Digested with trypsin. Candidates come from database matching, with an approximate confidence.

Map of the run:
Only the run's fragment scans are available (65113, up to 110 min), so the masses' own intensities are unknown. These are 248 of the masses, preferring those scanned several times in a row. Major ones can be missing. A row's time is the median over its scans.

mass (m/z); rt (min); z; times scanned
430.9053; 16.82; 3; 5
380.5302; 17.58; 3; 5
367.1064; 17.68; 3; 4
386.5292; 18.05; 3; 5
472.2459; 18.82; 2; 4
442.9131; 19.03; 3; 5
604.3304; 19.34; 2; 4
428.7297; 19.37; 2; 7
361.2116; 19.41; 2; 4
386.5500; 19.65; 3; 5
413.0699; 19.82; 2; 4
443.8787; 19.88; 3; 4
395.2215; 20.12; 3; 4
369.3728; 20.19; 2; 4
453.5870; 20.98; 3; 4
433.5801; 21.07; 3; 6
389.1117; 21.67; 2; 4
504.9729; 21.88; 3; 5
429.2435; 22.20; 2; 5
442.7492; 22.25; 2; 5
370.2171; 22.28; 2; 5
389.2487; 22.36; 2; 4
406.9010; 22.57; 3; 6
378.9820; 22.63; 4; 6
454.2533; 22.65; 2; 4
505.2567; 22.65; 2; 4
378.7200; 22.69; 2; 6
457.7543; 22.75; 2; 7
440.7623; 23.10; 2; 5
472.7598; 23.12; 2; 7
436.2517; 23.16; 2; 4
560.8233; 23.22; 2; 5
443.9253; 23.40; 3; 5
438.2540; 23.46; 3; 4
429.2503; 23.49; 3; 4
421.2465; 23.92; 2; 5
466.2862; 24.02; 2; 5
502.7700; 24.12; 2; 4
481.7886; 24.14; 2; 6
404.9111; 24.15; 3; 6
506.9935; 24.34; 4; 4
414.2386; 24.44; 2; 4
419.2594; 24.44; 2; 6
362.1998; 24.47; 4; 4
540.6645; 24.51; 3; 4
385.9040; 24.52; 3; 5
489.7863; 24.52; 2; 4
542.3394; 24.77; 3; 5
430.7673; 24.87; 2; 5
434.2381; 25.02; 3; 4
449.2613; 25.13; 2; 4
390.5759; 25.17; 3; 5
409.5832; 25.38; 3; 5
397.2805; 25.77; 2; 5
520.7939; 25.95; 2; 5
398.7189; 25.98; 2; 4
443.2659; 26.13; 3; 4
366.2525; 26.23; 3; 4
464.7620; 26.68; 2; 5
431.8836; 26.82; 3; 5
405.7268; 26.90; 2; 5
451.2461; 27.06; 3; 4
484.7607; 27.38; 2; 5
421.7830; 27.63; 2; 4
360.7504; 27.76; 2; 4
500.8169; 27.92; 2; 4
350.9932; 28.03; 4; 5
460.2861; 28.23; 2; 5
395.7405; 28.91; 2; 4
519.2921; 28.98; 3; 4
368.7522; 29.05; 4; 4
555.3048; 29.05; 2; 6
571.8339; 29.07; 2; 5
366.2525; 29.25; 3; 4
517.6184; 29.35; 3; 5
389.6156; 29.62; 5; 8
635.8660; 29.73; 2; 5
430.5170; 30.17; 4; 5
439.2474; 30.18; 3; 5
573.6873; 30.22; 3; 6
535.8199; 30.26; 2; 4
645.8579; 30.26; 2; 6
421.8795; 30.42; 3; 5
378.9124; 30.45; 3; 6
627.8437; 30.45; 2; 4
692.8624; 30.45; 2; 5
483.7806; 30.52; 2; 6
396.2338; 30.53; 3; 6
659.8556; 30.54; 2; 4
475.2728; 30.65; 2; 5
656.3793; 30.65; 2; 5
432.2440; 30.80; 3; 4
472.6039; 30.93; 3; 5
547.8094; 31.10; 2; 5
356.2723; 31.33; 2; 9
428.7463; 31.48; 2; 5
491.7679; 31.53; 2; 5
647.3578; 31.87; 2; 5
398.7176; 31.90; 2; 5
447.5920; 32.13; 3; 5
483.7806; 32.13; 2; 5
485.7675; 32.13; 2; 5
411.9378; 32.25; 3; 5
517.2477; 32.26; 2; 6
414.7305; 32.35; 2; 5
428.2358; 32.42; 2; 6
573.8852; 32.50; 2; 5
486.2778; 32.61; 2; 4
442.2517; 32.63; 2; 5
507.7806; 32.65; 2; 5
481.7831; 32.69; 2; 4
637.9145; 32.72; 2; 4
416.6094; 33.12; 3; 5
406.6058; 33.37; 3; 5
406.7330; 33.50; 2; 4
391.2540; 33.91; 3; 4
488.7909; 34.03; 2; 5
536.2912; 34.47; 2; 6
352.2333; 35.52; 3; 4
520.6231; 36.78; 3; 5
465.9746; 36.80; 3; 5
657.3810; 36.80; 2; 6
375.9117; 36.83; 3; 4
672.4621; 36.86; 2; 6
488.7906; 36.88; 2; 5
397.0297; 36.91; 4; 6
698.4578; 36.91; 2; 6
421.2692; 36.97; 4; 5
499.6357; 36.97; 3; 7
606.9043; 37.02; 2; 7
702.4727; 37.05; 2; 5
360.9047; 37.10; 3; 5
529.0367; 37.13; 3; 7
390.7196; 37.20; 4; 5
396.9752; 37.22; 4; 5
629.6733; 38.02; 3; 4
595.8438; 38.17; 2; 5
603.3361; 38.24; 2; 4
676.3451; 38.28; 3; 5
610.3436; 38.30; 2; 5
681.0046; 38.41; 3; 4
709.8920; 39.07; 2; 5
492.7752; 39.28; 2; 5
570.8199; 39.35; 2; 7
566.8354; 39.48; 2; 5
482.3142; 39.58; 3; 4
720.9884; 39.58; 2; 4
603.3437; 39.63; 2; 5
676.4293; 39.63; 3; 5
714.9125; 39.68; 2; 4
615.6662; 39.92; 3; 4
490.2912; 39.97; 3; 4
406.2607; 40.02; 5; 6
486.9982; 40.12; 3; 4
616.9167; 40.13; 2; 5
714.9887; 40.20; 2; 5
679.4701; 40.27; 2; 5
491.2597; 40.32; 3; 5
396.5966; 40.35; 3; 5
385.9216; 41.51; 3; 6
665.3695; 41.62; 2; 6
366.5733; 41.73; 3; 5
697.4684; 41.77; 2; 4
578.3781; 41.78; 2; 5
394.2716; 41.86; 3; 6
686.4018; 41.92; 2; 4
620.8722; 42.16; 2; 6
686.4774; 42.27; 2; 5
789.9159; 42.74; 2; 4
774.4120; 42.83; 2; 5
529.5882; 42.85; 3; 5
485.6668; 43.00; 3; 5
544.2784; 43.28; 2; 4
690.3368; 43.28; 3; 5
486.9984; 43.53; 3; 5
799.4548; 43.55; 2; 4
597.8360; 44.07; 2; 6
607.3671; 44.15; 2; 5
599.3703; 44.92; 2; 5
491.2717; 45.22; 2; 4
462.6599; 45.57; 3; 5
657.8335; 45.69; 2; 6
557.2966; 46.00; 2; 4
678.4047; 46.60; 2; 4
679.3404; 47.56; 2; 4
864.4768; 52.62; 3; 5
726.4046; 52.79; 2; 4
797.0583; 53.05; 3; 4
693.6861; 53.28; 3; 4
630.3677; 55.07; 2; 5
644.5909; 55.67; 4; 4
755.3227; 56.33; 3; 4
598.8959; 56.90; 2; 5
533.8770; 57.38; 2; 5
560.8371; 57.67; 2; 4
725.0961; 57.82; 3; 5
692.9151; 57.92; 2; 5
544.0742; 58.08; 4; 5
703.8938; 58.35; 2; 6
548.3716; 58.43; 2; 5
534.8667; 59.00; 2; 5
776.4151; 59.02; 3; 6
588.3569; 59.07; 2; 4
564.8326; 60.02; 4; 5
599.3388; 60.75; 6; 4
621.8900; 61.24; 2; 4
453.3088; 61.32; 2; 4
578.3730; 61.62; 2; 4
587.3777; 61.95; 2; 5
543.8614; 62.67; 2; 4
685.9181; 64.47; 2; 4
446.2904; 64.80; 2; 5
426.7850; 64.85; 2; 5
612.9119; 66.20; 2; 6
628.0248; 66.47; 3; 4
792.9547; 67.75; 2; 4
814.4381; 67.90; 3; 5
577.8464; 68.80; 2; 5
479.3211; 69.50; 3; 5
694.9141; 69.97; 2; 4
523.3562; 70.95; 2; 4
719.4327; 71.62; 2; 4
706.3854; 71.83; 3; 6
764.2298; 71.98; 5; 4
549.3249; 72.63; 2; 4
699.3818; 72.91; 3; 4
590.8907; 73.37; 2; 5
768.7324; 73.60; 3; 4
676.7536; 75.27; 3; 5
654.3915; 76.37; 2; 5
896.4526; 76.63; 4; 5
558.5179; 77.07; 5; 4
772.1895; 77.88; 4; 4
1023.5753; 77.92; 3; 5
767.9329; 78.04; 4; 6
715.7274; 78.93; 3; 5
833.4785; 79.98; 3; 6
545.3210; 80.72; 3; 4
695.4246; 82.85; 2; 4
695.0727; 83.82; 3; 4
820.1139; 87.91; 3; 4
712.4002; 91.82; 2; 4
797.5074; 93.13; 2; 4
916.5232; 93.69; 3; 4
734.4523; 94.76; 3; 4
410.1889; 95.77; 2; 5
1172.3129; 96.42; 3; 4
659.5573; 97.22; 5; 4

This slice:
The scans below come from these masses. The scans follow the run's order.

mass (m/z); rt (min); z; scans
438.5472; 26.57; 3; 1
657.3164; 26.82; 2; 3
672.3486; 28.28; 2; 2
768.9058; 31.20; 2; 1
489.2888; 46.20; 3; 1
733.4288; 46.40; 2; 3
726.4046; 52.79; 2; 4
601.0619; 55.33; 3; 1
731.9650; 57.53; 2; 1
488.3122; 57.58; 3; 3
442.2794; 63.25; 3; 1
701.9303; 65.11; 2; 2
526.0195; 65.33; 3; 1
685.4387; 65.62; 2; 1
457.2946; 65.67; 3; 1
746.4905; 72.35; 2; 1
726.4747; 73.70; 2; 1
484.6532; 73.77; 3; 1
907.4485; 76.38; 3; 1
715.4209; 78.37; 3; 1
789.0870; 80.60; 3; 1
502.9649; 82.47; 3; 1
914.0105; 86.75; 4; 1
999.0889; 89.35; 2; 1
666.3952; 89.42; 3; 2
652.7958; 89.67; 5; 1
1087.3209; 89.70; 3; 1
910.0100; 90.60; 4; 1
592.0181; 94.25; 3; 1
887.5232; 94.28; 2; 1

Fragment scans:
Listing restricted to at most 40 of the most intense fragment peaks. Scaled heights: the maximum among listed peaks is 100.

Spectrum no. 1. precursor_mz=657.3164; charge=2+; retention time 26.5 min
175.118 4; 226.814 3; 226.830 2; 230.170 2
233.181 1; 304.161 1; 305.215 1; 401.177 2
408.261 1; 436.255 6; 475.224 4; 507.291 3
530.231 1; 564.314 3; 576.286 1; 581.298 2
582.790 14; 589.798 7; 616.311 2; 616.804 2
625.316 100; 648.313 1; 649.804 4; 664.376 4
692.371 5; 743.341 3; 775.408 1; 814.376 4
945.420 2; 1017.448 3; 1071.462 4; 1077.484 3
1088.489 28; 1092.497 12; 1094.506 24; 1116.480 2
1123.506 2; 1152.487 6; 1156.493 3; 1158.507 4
Peak identities: y1 = 175.12, y2 = 304.16, y4 = 475.22, b1 = 436.26, b2 = 507.29, b3 = 564.31, b4 = 692.37, y3-NH3 = 401.18, y7-CH4SO = 743.34, y8-CH4SO = 814.38, b5-CH4SO = 775.41, a1 = 408.26, a4 = 664.38, prec-CH4SO(2+) = 625.32, prec-H2O(2+) = 648.31, cleaved tag = 305.22
Candidate: (tmtpro)-MAGQM(ox)GNER (prob. 90%)

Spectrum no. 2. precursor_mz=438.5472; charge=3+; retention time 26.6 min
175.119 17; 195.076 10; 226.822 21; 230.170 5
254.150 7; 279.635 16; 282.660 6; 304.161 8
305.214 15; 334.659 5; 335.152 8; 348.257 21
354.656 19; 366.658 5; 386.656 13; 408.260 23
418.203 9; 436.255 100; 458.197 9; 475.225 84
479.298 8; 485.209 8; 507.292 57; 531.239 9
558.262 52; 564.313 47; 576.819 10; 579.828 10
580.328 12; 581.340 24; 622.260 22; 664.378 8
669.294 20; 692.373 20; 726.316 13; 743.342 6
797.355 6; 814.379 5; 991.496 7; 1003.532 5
The same neutral mass as scan 1, at another charge and at about the same time. The peaks in common include scan 1's b1, b2, b3, b4, y1, y2 and y4.
Peak identities: y1 = 175.12, y2 = 304.16, y3 = 418.20, y4 = 475.23, y5 = 622.26, b1 = 436.26, b2 = 507.29, b3 = 564.31, b4 = 692.37, y4-NH3 = 458.20, y5-CH4SO = 558.26, y6-H2O(2+) = 366.66, y7-CH4SO = 743.34, y8-CH4SO = 814.38, a1 = 408.26, a2 = 479.30, a4 = 664.38, cleaved tag = 305.21
Candidate: (tmtpro)-MAGQM(ox)GNER (prob. 99%)

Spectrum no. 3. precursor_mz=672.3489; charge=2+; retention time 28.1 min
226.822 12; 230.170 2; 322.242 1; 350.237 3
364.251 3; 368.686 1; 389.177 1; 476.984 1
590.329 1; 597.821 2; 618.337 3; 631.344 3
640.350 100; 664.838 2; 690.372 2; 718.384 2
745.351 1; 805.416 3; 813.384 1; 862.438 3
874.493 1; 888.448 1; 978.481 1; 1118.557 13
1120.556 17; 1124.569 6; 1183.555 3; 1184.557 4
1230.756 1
Peak identities: y6 = 590.33, y7 = 718.38, y8 = 805.42, y4-NH3 = 389.18, y9-CH4SO = 888.45, b4-CH4SO = 690.37, b6-CH4SO = 874.49, a1 = 364.25, prec-CH4SO(2+) = 640.35
Candidate: (tmtpro)-SM(ox)SQLASGSR (prob. 90%)

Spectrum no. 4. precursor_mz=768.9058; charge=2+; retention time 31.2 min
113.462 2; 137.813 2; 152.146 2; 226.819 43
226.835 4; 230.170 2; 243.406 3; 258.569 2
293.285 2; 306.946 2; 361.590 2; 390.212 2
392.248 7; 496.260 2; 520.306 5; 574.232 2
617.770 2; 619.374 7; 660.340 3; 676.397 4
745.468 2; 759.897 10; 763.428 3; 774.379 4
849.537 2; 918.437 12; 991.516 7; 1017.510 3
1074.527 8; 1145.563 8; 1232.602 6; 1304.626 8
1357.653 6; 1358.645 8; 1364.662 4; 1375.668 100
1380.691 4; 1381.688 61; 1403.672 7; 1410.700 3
Peak identities: y4 = 390.21, y8 = 660.34, y10 = 774.38, y12 = 918.44, y13 = 1017.51, y14 = 1074.53, y15 = 1145.56, b1 = 392.25, b3 = 520.31, b4 = 619.37, b5 = 676.40, b6 = 763.43, b10 = 991.52, prec-H2O(2+) = 759.90
Candidate: (tmtpro)-SAGVGSGGGGVGSAGR (prob. 99%)

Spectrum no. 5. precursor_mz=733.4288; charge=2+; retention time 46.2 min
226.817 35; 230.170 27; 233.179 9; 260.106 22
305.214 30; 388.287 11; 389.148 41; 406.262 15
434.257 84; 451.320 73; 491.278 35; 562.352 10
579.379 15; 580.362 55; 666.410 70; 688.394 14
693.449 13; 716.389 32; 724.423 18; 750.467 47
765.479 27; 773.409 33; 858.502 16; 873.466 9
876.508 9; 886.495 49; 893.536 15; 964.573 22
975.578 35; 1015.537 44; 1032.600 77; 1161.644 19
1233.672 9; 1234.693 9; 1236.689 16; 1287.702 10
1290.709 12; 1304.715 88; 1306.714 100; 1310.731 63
Peak identities: y1 = 451.32, y2 = 580.36, y3 = 693.45, y4 = 750.47, y6 = 975.58, y7 = 1032.60, b1 = 434.26, b2 = 491.28, b4 = 716.39, b5 = 773.41, b6 = 886.50, b7 = 1015.54, y2-H2O = 562.35, a1 = 406.26, a4 = 688.39, a6 = 858.50, prec-H2O(2+) = 724.42, cleaved tag = 305.21
Candidate: (tmtpro)-EGPQGIEK(tmtpro) (prob. 99%)

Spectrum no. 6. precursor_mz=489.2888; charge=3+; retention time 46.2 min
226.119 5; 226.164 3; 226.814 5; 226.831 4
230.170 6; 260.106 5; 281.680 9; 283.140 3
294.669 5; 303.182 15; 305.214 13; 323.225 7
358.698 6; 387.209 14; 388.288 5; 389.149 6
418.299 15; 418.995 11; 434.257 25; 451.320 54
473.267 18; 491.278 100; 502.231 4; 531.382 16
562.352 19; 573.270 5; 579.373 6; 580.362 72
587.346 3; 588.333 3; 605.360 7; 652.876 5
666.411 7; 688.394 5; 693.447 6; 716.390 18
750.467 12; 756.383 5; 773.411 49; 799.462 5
The same neutral mass as scan 5, at another charge and at about the same time. Recurring here: that scan's b1, b2, b4, b5, y1, y2, y3 and y4.
Peak identities: y1 = 451.32, y1(2+) = 226.16, y2 = 580.36, y3 = 693.45, y4 = 750.47, b1 = 434.26, b2 = 491.28, b3 = 588.33, b4 = 716.39, b5 = 773.41, y2-H2O = 562.35, y2-H2O(2+) = 281.68, b2-H2O = 473.27, b5-NH3 = 756.38, a4 = 688.39, internal PQ = 226.12, internal GPQ = 283.14, cleaved tag = 305.21
Candidate: (tmtpro)-EGPQGIEK(tmtpro) (prob. 99%)

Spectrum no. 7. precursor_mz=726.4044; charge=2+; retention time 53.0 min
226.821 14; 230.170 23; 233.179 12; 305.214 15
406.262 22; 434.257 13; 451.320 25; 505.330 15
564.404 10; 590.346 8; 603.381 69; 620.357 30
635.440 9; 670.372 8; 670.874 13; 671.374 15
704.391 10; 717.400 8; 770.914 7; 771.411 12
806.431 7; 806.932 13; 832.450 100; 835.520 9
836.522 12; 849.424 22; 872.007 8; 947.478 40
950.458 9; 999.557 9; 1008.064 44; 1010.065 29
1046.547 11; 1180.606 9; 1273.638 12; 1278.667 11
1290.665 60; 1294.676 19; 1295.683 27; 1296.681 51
Peak identities: y5 = 603.38, y7 = 832.45, y8 = 947.48, y9 = 1046.55, b1 = 406.26, b2 = 505.33, b3 = 620.36, b5 = 849.42, prec-H2O(2+) = 717.40, cleaved tag = 305.21
Candidate: (tmtpro)-TVN(deam)NDTLTIR (prob. 99%)

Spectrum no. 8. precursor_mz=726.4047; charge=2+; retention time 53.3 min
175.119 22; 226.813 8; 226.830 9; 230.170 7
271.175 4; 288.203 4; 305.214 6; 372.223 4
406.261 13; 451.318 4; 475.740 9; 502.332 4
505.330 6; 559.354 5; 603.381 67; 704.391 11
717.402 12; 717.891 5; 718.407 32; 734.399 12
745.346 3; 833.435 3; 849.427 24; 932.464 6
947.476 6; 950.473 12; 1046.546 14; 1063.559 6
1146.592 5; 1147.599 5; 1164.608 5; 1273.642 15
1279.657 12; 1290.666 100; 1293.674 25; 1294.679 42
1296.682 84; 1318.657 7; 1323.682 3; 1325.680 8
Same precursor as scan 7 and at about the same time. A modification may sit on another residue here, which would move the fragments between the two sites. Shared peaks include scan 7's b1, b2, b5, y5, y8 and y9.
Peak identities: y1 = 175.12, y2 = 288.20, y4 = 502.33, y5 = 603.38, y6 = 718.41, y7 = 833.44, y8 = 947.48, y9 = 1046.55, b1 = 406.26, b2 = 505.33, b4 = 734.40, b5 = 849.43, b6 = 950.47, b7 = 1063.56, b8 = 1164.61, y2-NH3 = 271.18, y3-NH3 = 372.22, b6-H2O = 932.46, b8-H2O = 1146.59, prec-H2O(2+) = 717.40, prec-NH3(2+) = 717.89, cleaved tag = 305.21, b8-H2O 13C = 1147.60
Candidate: (tmtpro)-TVNN(deam)DTLTIR (prob. 99%)

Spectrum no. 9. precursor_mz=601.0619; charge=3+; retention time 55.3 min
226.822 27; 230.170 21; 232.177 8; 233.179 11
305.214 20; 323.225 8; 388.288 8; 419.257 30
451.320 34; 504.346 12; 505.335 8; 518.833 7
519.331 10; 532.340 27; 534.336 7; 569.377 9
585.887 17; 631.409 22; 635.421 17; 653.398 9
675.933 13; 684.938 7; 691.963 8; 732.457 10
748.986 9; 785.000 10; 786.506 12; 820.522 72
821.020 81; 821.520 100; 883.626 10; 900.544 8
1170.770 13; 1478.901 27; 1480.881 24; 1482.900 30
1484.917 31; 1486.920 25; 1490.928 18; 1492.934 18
Peak identities: y1 = 451.32, y2 = 883.63, y5 = 1170.77, y5(2+) = 585.89, y6(2+) = 635.42, y7(2+) = 691.96, b1 = 419.26, b2 = 532.34, b3 = 631.41, b4 = 732.46, b7(2+) = 675.93, b6-H2O = 900.54, a2 = 504.35, cleaved tag = 305.21
Candidate: (tmtpro)-NIVTSVK(tmtpro)K(tmtpro) (prob. 99%)

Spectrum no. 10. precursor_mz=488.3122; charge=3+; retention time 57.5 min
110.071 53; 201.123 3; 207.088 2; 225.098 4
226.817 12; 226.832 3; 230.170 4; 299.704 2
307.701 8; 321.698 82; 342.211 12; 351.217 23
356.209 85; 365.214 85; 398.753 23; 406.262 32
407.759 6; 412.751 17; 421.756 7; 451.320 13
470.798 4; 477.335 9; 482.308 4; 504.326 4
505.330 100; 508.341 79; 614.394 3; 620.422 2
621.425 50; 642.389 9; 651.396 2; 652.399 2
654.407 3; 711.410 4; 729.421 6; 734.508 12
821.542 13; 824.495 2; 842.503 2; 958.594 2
Peak identities: y1 = 451.32, y2 = 508.34, y3 = 621.43, y4 = 734.51, y5 = 821.54, y6 = 958.59, b1 = 406.26, b2 = 505.33, b3 = 642.39, b3(2+) = 321.70, b4 = 729.42, b4(2+) = 365.21, b5 = 842.50, b5(2+) = 421.76, y6-H2O(2+) = 470.80, b4-H2O = 711.41, b4-H2O(2+) = 356.21, b5-H2O = 824.50, b5-H2O(2+) = 412.75, a2 = 477.34, a3 = 614.39, prec-H2O(3+) = 482.31, internal SL = 201.12, internal HS-H2O = 207.09, internal HS = 225.10, immonium H = 110.07
Candidate: (tmtpro)-TVHSLLGK(tmtpro) (prob. 99%)

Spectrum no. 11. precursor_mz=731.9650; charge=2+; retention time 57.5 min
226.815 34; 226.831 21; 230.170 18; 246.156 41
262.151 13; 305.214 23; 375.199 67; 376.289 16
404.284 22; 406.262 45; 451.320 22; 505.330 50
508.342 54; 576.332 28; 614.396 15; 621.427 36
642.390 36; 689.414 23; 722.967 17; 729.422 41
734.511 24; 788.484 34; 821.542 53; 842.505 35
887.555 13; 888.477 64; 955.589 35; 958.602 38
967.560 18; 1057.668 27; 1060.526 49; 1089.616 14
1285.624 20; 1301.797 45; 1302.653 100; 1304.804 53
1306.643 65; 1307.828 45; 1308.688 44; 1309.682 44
Same neutral mass as scan 10, at another charge and at about the same time. The peaks in common include scan 10's b4, b5, y1, y2, y3, y4, y5 and y6.
Peak identities: y1 = 451.32, y2 = 508.34, y3 = 621.43, y4 = 734.51, y5 = 821.54, y6 = 958.60, y7 = 1057.67, b1 = 406.26, b2 = 505.33, b3 = 642.39, b4 = 729.42, b5 = 842.51, b6 = 955.59, a3 = 614.40, prec-H2O(2+) = 722.97, cleaved tag = 305.21
Candidate: (tmtpro)-TVHSLLGK(tmtpro) (prob. 99%)
Likely interfering peptide: (tmtpro)-VGDIVVSDEAR (2+, m/z 732.40): y2 = 246.16, y3 = 375.20, b3 = 576.33, b4 = 689.41, b5 = 788.48, b6 = 887.56, y8 = 888.48, y10 = 1060.53, b8 = 1089.62

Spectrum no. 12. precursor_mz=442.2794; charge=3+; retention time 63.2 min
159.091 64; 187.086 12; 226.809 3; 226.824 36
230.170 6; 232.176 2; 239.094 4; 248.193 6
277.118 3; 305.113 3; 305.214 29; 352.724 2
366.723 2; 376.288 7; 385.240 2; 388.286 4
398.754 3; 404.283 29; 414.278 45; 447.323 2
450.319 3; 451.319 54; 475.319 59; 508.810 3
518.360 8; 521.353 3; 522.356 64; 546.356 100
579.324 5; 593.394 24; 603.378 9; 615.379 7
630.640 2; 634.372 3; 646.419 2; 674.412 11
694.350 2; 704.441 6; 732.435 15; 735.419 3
Peak identities: y1 = 451.32, y2 = 522.36, y3 = 593.39, b1 = 404.28, b2 = 475.32, b3 = 546.36, b4 = 732.44, a1 = 376.29, a2 = 447.32, a3 = 518.36, a4 = 704.44, immonium W = 159.09, cleaved tag = 305.21
Candidate: (tmtpro)-VAAWAAK(tmtpro) (prob. 99%)

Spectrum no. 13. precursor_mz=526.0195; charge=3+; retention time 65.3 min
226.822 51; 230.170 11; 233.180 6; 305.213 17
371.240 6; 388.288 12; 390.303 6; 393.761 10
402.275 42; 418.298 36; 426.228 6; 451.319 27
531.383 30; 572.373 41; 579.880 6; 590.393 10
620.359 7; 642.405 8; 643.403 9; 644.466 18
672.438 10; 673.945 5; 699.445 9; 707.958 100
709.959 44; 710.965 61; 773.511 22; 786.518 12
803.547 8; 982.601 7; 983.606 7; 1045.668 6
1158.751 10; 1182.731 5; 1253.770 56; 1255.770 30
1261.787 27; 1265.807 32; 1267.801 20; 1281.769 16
Peak identities: y1 = 451.32, y4 = 803.55, y4(2+) = 402.28, y6 = 1045.67, y7 = 1158.75, y7(2+) = 579.88, b1 = 418.30, b2 = 531.38, b3 = 644.47, b4 = 773.51, y2-NH3 = 590.39, y4-NH3 = 786.52, y4-NH3(2+) = 393.76, a1 = 390.30, cleaved tag = 305.21
Candidate: (tmtpro)-LIIEPVRK(tmtpro) (prob. 99%)

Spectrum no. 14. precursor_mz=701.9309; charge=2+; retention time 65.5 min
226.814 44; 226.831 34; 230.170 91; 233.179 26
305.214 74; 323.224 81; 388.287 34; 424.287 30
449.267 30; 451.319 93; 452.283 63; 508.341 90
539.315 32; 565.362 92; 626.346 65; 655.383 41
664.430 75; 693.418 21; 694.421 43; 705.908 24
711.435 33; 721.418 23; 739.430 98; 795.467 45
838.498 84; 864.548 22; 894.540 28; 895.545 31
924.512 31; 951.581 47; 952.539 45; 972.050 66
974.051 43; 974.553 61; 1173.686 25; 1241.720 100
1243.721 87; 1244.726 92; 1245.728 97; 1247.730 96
Peak identities: y1 = 451.32, y2 = 565.36, y3 = 664.43, y5 = 864.55, y6 = 951.58, b1 = 452.28, b2 = 539.32, b3 = 626.35, b4 = 739.43, b5 = 838.50, b6 = 952.54, b4-H2O = 721.42, a1 = 424.29, a4 = 711.44, prec-NH3(2+) = 693.42, cleaved tag = 305.21
Candidate: (tmtpro)-FSSIVNK(tmtpro) (prob. 99%)

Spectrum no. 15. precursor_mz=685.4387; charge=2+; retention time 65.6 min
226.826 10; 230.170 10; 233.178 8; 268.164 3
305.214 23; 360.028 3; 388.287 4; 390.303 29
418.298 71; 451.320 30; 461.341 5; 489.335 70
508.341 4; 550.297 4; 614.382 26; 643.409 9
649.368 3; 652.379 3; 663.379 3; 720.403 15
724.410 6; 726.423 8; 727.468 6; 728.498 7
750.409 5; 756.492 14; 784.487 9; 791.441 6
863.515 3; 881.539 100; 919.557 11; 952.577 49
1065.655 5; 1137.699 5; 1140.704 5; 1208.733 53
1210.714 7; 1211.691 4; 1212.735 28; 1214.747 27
Peak identities: y1 = 451.32, y2 = 614.38, y3 = 727.47, y4 = 784.49, y5 = 881.54, y6 = 952.58, b1 = 418.30, b2 = 489.34, b4 = 643.41, b5 = 756.49, b6 = 919.56, a1 = 390.30, a2 = 461.34, a5 = 728.50, internal PGL = 268.16, cleaved tag = 305.21
Candidate: (tmtpro)-IAPGLYK(tmtpro) (prob. 99%)

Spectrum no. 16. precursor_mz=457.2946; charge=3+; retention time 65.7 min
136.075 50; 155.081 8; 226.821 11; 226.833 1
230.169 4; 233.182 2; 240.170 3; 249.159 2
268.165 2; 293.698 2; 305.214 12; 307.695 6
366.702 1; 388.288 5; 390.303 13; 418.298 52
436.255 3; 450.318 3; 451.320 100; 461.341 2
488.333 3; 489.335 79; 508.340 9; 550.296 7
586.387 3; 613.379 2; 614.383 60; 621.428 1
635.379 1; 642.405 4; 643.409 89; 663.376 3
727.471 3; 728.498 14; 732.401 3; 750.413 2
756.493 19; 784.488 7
Same neutral mass as scan 15, at another charge and at about the same time. Recurring here: scan 15's b1, b2, b4, b5, y1, y2, y3 and y4.
Peak identities: y1 = 451.32, y2 = 614.38, y2(2+) = 307.70, y3 = 727.47, y4 = 784.49, b1 = 418.30, b2 = 489.34, b3 = 586.39, b4 = 643.41, b5 = 756.49, a1 = 390.30, a2 = 461.34, a5 = 728.50, internal PG = 155.08, internal PGL = 268.17, immonium Y = 136.08, cleaved tag = 305.21
Candidate: (tmtpro)-IAPGLYK(tmtpro) (prob. 99%)

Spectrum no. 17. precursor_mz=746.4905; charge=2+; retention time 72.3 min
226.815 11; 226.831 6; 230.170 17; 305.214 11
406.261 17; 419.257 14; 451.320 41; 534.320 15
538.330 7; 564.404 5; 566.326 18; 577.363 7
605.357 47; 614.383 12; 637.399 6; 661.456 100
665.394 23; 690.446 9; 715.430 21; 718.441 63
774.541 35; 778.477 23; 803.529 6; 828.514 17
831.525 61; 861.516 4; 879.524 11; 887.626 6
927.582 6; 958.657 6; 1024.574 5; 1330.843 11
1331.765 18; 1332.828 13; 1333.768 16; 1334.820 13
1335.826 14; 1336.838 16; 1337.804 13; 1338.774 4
Peak identities: y1 = 451.32, y2 = 564.40, y3 = 661.46, y4 = 774.54, y5 = 887.63, y6 = 958.66, b1 = 406.26, b2 = 534.32, b3 = 605.36, b4 = 718.44, b5 = 831.53, a3 = 577.36, a4 = 690.45, a5 = 803.53, cleaved tag = 305.21
Candidate: (tmtpro)-TQAILPLK(tmtpro) (prob. 99%)
Likely interfering peptide: (tmtpro)-NFVLTYK(tmtpro) (2+, m/z 746.95): b2 = 566.33, y2 = 614.38, b3 = 665.39, y3 = 715.43, b4 = 778.48, y4 = 828.51, b5 = 879.52, y5 = 927.58

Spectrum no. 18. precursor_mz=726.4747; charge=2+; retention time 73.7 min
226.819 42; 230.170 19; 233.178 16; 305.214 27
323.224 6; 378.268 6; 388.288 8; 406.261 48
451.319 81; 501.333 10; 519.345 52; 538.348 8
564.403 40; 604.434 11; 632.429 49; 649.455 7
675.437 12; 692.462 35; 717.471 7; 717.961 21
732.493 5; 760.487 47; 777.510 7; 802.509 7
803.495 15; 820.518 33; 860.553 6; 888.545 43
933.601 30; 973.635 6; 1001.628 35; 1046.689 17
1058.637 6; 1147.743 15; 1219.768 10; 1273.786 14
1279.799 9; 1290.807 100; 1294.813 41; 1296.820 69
Peak identities: y1 = 451.32, y2 = 564.40, y3 = 692.46, y4 = 820.52, y5 = 933.60, y6 = 1046.69, b1 = 406.26, b2 = 519.35, b3 = 632.43, b4 = 760.49, b5 = 888.55, b6 = 1001.63, y3-NH3 = 675.44, y4-H2O = 802.51, y4-NH3 = 803.50, b2-H2O = 501.33, a1 = 378.27, a3 = 604.43, a4 = 732.49, a5 = 860.55, a6 = 973.64, prec-H2O(2+) = 717.47, prec-NH3(2+) = 717.96, cleaved tag = 305.21
Candidate: (tmtpro)-TLLQQLK(tmtpro) (prob. 98%)

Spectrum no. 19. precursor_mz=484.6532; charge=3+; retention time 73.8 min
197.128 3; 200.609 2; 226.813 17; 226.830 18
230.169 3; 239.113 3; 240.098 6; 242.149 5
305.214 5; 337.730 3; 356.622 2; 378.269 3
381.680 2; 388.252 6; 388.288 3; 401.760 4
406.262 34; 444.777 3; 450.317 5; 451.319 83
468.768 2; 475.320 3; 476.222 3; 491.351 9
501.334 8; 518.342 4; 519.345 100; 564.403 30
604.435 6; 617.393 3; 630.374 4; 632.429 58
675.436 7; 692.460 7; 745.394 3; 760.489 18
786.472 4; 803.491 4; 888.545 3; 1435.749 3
The same neutral mass as scan 18, in a different charge state and at about the same time. The peaks in common include scan 18's b1, b2, b3, b4, b5, y1, y2 and y3.
Peak identities: y1 = 451.32, y2 = 564.40, y3 = 692.46, b1 = 406.26, b2 = 519.35, b3 = 632.43, b4 = 760.49, b5 = 888.55, y3-NH3 = 675.44, y4-NH3 = 803.49, b2-H2O = 501.33, a1 = 378.27, a2 = 491.35, a3 = 604.44, internal LQ = 242.15, cleaved tag = 305.21
Candidate: (tmtpro)-TLLQQLK(tmtpro) (prob. 95%)

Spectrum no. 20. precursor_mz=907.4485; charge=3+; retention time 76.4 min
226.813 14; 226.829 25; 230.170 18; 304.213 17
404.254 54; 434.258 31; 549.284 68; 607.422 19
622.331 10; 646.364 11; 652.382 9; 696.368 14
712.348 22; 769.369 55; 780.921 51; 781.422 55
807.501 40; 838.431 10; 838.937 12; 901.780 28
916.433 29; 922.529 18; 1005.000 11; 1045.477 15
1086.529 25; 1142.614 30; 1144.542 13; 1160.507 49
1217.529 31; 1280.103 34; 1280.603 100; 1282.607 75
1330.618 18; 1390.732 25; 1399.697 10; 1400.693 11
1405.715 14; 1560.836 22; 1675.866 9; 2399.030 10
Peak identities: y2 = 607.42, y2(2+) = 304.21, y4 = 807.50, y4(2+) = 404.25, y5 = 922.53, y7 = 1142.61, y8(2+) = 622.33, y9 = 1390.73, y11 = 1560.84, y11(2+) = 780.92, y12 = 1675.87, y12(2+) = 838.43, y15(2+) = 1005.00, y16(2+) = 1086.53, b1 = 434.26, b2 = 549.28, b3 = 712.35, b4 = 769.37, b5 = 916.43, b6 = 1045.48, b7 = 1160.51, b8 = 1217.53, b9 = 1330.62, prec-NH3(3+) = 901.78, y11(2+) 13C = 781.42, y12(2+) 13C = 838.94
Candidate: (tmtpro)-EDYGFEDGLFTGYDAEK(tmtpro)R (prob. 99%)

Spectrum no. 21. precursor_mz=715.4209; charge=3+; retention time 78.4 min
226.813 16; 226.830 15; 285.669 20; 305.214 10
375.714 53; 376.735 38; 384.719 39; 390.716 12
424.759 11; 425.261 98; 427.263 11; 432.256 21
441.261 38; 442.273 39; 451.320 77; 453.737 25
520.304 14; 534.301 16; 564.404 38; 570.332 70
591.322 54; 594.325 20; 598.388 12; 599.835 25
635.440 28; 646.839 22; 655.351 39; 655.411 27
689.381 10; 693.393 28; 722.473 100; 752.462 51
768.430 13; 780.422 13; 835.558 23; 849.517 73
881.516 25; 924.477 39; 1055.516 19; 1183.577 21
Peak identities: y1 = 451.32, y2 = 564.40, y3 = 635.44, y4 = 722.47, y5 = 835.56, b1 = 442.27, b2 = 570.33, b2(2+) = 285.67, b4 = 768.43, b4(2+) = 384.72, b5 = 881.52, b5(2+) = 441.26, b6(2+) = 534.30, b7(2+) = 591.32, b8(2+) = 655.35, b4-H2O(2+) = 375.71, b5-H2O(2+) = 432.26, b8-NH3(2+) = 646.84, cleaved tag = 305.21
Candidate: (tmtpro)-HQPTLWNQISALK(tmtpro) (prob. 99%)
Likely interfering peptide: (tmtpro)-MASVSSGMQLPPGFK(tmtpro) (3+, m/z 715.73): b3 = 594.33, y2 = 598.39, y3 = 655.41, b4 = 693.39, y4 = 752.46, b5 = 780.42, y5 = 849.52, b7 = 924.48, b8 = 1055.52, b9 = 1183.58

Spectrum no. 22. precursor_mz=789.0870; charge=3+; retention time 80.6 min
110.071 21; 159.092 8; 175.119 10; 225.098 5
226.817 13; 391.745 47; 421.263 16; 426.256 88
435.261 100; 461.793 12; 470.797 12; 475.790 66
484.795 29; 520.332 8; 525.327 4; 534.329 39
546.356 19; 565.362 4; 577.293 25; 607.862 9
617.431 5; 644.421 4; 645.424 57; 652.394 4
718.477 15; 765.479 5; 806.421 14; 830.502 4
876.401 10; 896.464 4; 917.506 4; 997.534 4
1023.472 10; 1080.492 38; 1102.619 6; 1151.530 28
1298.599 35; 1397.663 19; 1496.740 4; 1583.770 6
Peak identities: y1 = 175.12, y5 = 577.29, y8 = 876.40, y9 = 1023.47, y10 = 1080.49, y11 = 1151.53, y12 = 1298.60, y13 = 1397.66, y14 = 1496.74, y15 = 1583.77, b3 = 546.36, b4 = 645.42, b5(2+) = 391.75, b6(2+) = 435.26, b7(2+) = 484.80, b8(2+) = 534.33, b9(2+) = 607.86, b6-H2O(2+) = 426.26, b7-H2O(2+) = 475.79, b8-H2O(2+) = 525.33, a4 = 617.43, internal HS = 225.10, immonium H = 110.07
Candidate: (tmtpro)-IGAVHSVVFAGFSPDSISDR (prob. 99%)

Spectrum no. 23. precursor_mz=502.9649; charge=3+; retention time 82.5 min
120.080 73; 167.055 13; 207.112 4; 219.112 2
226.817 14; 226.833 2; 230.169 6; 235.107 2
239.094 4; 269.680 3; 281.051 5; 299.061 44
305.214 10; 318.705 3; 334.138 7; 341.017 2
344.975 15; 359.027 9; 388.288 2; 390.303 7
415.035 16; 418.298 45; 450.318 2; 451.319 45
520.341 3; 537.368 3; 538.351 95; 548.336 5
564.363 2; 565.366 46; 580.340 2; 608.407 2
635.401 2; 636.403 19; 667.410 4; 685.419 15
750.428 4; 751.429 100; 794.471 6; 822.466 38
Peak identities: y1 = 451.32, y2 = 538.35, y2(2+) = 269.68, y3 = 685.42, b1 = 418.30, b2 = 565.37, b3 = 636.40, b4 = 751.43, b5 = 822.47, y2-H2O = 520.34, y3-H2O = 667.41, a1 = 390.30, a2 = 537.37, a3 = 608.41, a5 = 794.47, internal FS-CO = 207.11, internal FA = 219.11, internal FS = 235.11, internal FAD = 334.14, immonium F = 120.08, cleaved tag = 305.21
Candidate: (tmtpro)-LFADAFSK(tmtpro) (prob. 99%)

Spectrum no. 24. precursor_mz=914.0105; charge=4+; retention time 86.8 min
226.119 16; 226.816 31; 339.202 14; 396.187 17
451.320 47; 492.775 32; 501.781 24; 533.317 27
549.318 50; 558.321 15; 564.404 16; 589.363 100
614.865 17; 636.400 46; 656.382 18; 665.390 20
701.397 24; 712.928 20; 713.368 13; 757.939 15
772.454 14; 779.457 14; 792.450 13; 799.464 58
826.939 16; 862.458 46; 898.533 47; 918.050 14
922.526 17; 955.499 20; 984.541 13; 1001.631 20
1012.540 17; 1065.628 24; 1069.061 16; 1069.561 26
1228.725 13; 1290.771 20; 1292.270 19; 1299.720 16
Peak identities: y1 = 451.32, y2 = 564.40, y7 = 1065.63, y7(2+) = 533.32, b9(2+) = 826.94, b10(2+) = 862.46, b11(2+) = 955.50, b13(2+) = 1069.06, y7-CH4SO = 1001.63, internal PQL = 339.20, b13(2+) 13C = 1069.56
Candidate: (tmtpro)-NK(tmtpro)EDNSEINAWINPQLIPM(ox)SGLLK(tmtpro) (prob. 90%)

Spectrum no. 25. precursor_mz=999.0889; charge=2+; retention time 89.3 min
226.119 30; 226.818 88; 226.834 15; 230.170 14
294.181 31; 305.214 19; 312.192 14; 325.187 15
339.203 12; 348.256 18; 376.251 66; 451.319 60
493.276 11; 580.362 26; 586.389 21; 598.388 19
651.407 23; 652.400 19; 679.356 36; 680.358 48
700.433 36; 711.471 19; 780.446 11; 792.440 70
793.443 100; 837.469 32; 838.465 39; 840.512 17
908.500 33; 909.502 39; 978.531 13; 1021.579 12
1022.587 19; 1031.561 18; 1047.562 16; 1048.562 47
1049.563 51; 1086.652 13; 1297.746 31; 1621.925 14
Peak identities: y1 = 451.32, y2 = 598.39, y3 = 711.47, y4 = 840.51, y6 = 1086.65, y8 = 1297.75, y11 = 1621.93, b1 = 376.25, b3 = 586.39, b4 = 700.43, a1 = 348.26, internal PLN = 325.19, cleaved tag = 305.21
Candidate: (tmtpro)-APLNPNFVELFK(tmtpro) (prob. 99%)

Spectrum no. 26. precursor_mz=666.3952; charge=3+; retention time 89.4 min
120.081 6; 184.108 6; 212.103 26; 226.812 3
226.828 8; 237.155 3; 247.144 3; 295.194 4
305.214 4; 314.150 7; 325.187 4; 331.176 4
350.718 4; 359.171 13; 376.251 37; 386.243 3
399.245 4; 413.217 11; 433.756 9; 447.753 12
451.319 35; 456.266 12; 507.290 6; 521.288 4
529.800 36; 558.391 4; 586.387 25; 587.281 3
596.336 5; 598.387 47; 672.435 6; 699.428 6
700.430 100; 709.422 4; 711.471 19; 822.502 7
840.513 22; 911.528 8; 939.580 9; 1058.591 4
The same neutral mass as scan 25, in a different charge state and at about the same time. The peaks in common include scan 25's b1, b3, b4, y1, y2, y3 and y4.
Peak identities: y1 = 451.32, y2 = 598.39, y3 = 711.47, y4 = 840.51, y5 = 939.58, b1 = 376.25, b3 = 586.39, b4 = 700.43, b6 = 911.53, b7 = 1058.59, y4-H2O = 822.50, a3 = 558.39, a4 = 672.44, internal NP-CO = 184.11, internal NP = 212.10, internal FV = 247.14, internal PLN = 325.19, internal PNF = 359.17, internal PNFVE = 587.28, immonium F = 120.08, cleaved tag = 305.21
Candidate: (tmtpro)-APLNPNFVELFK(tmtpro) (prob. 99%)

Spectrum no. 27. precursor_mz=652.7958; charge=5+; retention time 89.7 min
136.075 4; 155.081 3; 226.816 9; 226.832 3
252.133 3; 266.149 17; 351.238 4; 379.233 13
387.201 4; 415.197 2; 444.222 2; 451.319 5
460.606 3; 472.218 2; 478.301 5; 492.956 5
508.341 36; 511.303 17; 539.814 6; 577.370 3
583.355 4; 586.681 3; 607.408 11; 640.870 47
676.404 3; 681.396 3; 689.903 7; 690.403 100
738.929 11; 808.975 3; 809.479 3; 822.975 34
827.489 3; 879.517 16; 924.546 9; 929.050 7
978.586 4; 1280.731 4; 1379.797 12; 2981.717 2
Peak identities: y1 = 451.32, y2 = 508.34, y3 = 607.41, y5 = 827.49, y6 = 924.55, y7(2+) = 511.30, y8(2+) = 539.81, b5(2+) = 583.36, b6 = 1280.73, b6(2+) = 640.87, b7 = 1379.80, b7(2+) = 690.40, b8(2+) = 738.93, b10(2+) = 822.98, b11(2+) = 879.52, b12(2+) = 929.05, b13(2+) = 978.59, b7-H2O(2+) = 681.40, internal GP = 155.08, internal GPP = 252.13, internal PPA = 266.15, internal PPAI = 379.23, internal PPGY = 415.20, internal PPAIV = 478.30, internal PPAIVV = 577.37, immonium Y = 136.08
Candidate: (tmtpro)-LK(tmtpro)EADDVPPAIVVLIGPPGYVGK(tmtpro) (prob. 99%)

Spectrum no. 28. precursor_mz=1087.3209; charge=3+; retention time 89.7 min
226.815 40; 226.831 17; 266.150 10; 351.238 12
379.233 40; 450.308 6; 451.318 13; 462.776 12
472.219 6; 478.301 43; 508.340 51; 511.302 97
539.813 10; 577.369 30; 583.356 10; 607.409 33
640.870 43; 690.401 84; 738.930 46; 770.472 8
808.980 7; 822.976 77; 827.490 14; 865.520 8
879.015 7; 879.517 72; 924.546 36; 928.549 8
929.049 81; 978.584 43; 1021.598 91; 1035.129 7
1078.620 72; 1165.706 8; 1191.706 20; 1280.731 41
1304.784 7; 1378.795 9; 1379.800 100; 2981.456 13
Same neutral mass as scan 27, in a different charge state and at about the same time. Shared peaks include scan 27's b13(2+), y1, y2, y3, y5, y6, y7(2+) and y8(2+).
Peak identities: y1 = 451.32, y2 = 508.34, y3 = 607.41, y4 = 770.47, y5 = 827.49, y6 = 924.55, y6(2+) = 462.78, y7 = 1021.60, y7(2+) = 511.30, y8 = 1078.62, y8(2+) = 539.81, y9 = 1191.71, y10 = 1304.78, b5 = 1165.71, b5(2+) = 583.36, b6 = 1280.73, b6(2+) = 640.87, b7 = 1379.80, b7(2+) = 690.40, b8(2+) = 738.93, b10(2+) = 822.98, b11(2+) = 879.52, b12(2+) = 929.05, b13(2+) = 978.58, b14(2+) = 1035.13, internal PPA = 266.15, internal PPAI = 379.23, internal PPAIV = 478.30, internal PPAIVV = 577.37
Candidate: (tmtpro)-LK(tmtpro)EADDVPPAIVVLIGPPGYVGK(tmtpro) (prob. 99%)

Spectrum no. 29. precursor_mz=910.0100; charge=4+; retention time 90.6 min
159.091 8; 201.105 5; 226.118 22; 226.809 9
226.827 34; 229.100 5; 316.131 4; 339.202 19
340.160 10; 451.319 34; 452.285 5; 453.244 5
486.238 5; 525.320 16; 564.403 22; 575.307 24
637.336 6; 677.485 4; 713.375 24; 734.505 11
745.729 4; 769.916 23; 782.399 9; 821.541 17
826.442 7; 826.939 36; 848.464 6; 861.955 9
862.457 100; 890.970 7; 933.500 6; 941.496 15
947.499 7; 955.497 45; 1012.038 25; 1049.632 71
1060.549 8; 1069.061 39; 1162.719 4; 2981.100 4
Relative to scan 24, the neutral mass is about 16.00 Da lighter. Recurring here: that scan's b9(2+), b10(2+), b11(2+), b13(2+), y1 and y2. Moved by the same mass, divided by the ion's charge: that scan's y7 to 1049.63, y7(2+) to 525.32.
Peak identities: y1 = 451.32, y2 = 564.40, y3 = 677.49, y4 = 734.51, y5 = 821.54, y7 = 1049.63, y7(2+) = 525.32, y8 = 1162.72, b7(2+) = 713.38, b8(2+) = 769.92, b9(2+) = 826.94, b10(2+) = 862.46, b11(2+) = 955.50, b12(2+) = 1012.04, b13(2+) = 1069.06, b13-NH3(2+) = 1060.55, internal PM-CO = 201.11, internal PQ = 226.12, internal PM = 229.10, internal PMS = 316.13, internal PQL = 339.20, internal NPQ = 340.16, internal PQLI = 452.29, internal INPQ = 453.24, internal PMSGL = 486.24, immonium W = 159.09
Candidate: (tmtpro)-NK(tmtpro)EDNSEINAWINPQLIPMSGLLK(tmtpro) (prob. 99%)

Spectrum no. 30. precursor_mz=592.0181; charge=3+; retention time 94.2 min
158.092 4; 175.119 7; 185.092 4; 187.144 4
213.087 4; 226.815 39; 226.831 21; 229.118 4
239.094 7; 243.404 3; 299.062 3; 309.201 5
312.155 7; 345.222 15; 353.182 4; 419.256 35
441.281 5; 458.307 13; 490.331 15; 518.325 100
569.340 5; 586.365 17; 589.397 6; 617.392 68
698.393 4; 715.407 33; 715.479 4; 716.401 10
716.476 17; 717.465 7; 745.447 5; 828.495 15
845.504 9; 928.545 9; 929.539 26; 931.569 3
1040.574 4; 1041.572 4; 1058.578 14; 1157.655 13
Peak identities: y1 = 175.12, y3 = 345.22, y4 = 458.31, y5 = 586.37, y6 = 715.41, y7 = 828.50, y8 = 929.54, y9 = 1058.58, y10 = 1157.66, b1 = 419.26, b2 = 518.33, b3 = 617.39, b5 = 845.50, y1-NH3 = 158.09, y4-NH3 = 441.28, y5-NH3 = 569.34, y9-H2O = 1040.57, b6-H2O = 928.55, a2 = 490.33, a3 = 589.40, internal VE = 229.12, y9-H2O 13C = 1041.57
Candidate: (tmtpro)-NVVVETLEQLGIR (prob. 99%)

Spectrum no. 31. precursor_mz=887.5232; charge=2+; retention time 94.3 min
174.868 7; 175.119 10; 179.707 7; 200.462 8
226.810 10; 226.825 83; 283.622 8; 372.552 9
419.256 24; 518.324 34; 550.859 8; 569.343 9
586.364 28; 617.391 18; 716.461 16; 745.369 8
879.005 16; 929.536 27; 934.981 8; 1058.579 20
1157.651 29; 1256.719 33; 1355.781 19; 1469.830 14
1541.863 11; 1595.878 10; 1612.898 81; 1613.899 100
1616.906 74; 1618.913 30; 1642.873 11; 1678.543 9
Same neutral mass as scan 30, in a different charge state and at about the same time. The peaks in common include scan 30's b1, b2, b3, y1, y5, y8, y9 and y10.
Peak identities: y1 = 175.12, y5 = 586.36, y8 = 929.54, y9 = 1058.58, y10 = 1157.65, y11 = 1256.72, y12 = 1355.78, b1 = 419.26, b2 = 518.32, b3 = 617.39, b4 = 716.46, y5-NH3 = 569.34, b11-NH3 = 1469.83, prec-NH3(2+) = 879.01
Candidate: (tmtpro)-NVVVETLEQLGIR (prob. 99%)

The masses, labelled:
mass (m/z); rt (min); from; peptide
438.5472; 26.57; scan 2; (tmtpro)-MAGQM(ox)GNER
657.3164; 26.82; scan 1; (tmtpro)-MAGQM(ox)GNER
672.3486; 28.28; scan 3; (tmtpro)-SM(ox)SQLASGSR
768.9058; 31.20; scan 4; (tmtpro)-SAGVGSGGGGVGSAGR
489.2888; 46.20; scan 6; (tmtpro)-EGPQGIEK(tmtpro)
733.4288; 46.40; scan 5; (tmtpro)-EGPQGIEK(tmtpro)
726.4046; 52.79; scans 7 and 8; (tmtpro)-TVN(deam)NDTLTIR
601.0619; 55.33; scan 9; (tmtpro)-NIVTSVK(tmtpro)K(tmtpro)
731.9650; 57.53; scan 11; (tmtpro)-TVHSLLGK(tmtpro)
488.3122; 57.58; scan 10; (tmtpro)-TVHSLLGK(tmtpro)
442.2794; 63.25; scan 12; (tmtpro)-VAAWAAK(tmtpro)
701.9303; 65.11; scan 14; (tmtpro)-FSSIVNK(tmtpro)
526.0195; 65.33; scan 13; (tmtpro)-LIIEPVRK(tmtpro)
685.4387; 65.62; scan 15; (tmtpro)-IAPGLYK(tmtpro)
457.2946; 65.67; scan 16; (tmtpro)-IAPGLYK(tmtpro)
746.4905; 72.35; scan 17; (tmtpro)-TQAILPLK(tmtpro)
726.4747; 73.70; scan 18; (tmtpro)-TLLQQLK(tmtpro)
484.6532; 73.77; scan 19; (tmtpro)-TLLQQLK(tmtpro)
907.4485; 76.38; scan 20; (tmtpro)-EDYGFEDGLFTGYDAEK(tmtpro)R
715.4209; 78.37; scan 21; (tmtpro)-HQPTLWNQISALK(tmtpro)
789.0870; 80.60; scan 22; (tmtpro)-IGAVHSVVFAGFSPDSISDR
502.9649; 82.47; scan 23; (tmtpro)-LFADAFSK(tmtpro)
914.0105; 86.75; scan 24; (tmtpro)-NK(tmtpro)EDNSEINAWINPQLIPM(ox)SGLLK(tmtpro)
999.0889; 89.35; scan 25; (tmtpro)-APLNPNFVELFK(tmtpro)
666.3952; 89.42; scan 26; (tmtpro)-APLNPNFVELFK(tmtpro)
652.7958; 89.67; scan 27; (tmtpro)-LK(tmtpro)EADDVPPAIVVLIGPPGYVGK(tmtpro)
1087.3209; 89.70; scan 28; (tmtpro)-LK(tmtpro)EADDVPPAIVVLIGPPGYVGK(tmtpro)
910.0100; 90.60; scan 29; (tmtpro)-NK(tmtpro)EDNSEINAWINPQLIPMSGLLK(tmtpro)
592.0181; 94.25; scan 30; (tmtpro)-NVVVETLEQLGIR
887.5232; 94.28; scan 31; (tmtpro)-NVVVETLEQLGIR